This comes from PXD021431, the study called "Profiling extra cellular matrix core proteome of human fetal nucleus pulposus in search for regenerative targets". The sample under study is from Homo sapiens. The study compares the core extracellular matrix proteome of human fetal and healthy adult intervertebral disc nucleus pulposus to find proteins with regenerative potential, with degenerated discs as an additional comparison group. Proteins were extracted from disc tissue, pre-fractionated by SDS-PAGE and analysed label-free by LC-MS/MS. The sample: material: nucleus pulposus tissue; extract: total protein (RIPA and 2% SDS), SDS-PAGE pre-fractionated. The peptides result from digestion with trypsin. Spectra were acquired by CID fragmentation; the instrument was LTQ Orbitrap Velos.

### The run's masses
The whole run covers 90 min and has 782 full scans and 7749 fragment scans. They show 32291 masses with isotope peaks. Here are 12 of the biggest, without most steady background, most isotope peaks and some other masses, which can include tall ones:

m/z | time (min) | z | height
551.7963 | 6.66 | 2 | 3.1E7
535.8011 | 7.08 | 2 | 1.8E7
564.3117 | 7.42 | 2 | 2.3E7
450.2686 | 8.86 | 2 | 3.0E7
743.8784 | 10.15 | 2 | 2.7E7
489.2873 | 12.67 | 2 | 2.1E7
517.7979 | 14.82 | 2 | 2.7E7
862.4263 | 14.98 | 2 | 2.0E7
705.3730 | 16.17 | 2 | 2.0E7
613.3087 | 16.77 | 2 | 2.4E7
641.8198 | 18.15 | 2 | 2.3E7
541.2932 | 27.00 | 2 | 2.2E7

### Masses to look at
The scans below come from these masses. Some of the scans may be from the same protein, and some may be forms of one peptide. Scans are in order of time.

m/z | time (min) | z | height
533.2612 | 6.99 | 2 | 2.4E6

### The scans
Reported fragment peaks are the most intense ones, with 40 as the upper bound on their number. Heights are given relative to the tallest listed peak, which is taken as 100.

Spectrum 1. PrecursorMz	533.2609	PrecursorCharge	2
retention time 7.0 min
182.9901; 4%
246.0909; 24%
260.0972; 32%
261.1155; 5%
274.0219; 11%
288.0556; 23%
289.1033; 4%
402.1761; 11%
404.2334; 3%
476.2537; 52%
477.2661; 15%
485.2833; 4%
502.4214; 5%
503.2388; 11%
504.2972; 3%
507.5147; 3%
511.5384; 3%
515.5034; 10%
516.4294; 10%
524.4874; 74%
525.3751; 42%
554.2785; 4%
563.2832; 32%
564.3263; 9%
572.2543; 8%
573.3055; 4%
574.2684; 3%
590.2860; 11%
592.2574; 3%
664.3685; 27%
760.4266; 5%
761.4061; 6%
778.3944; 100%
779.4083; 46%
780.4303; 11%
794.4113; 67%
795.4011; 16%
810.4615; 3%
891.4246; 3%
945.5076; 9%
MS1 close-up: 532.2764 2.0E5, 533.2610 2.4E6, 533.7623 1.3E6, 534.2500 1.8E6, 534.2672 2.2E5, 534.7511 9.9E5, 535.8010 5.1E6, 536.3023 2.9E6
Fragment annotation:
  402.1761 b3
  476.2537 y4
  503.2388 b4
  563.2832 y5
  572.2543 b5-H2O
  778.3944 y7
  779.4083 y7 13C
  891.4246 b8
Best hit: C[+71.0371]INTSPGFR
Confidence: favoured
Protein: Cartilage oligomeric matrix protein (COMP, P49747), if the peptide is right

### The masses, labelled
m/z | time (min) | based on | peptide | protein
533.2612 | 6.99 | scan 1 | C[+71.0371]INTSPGFR (uncertain) | COMP, if the peptide is right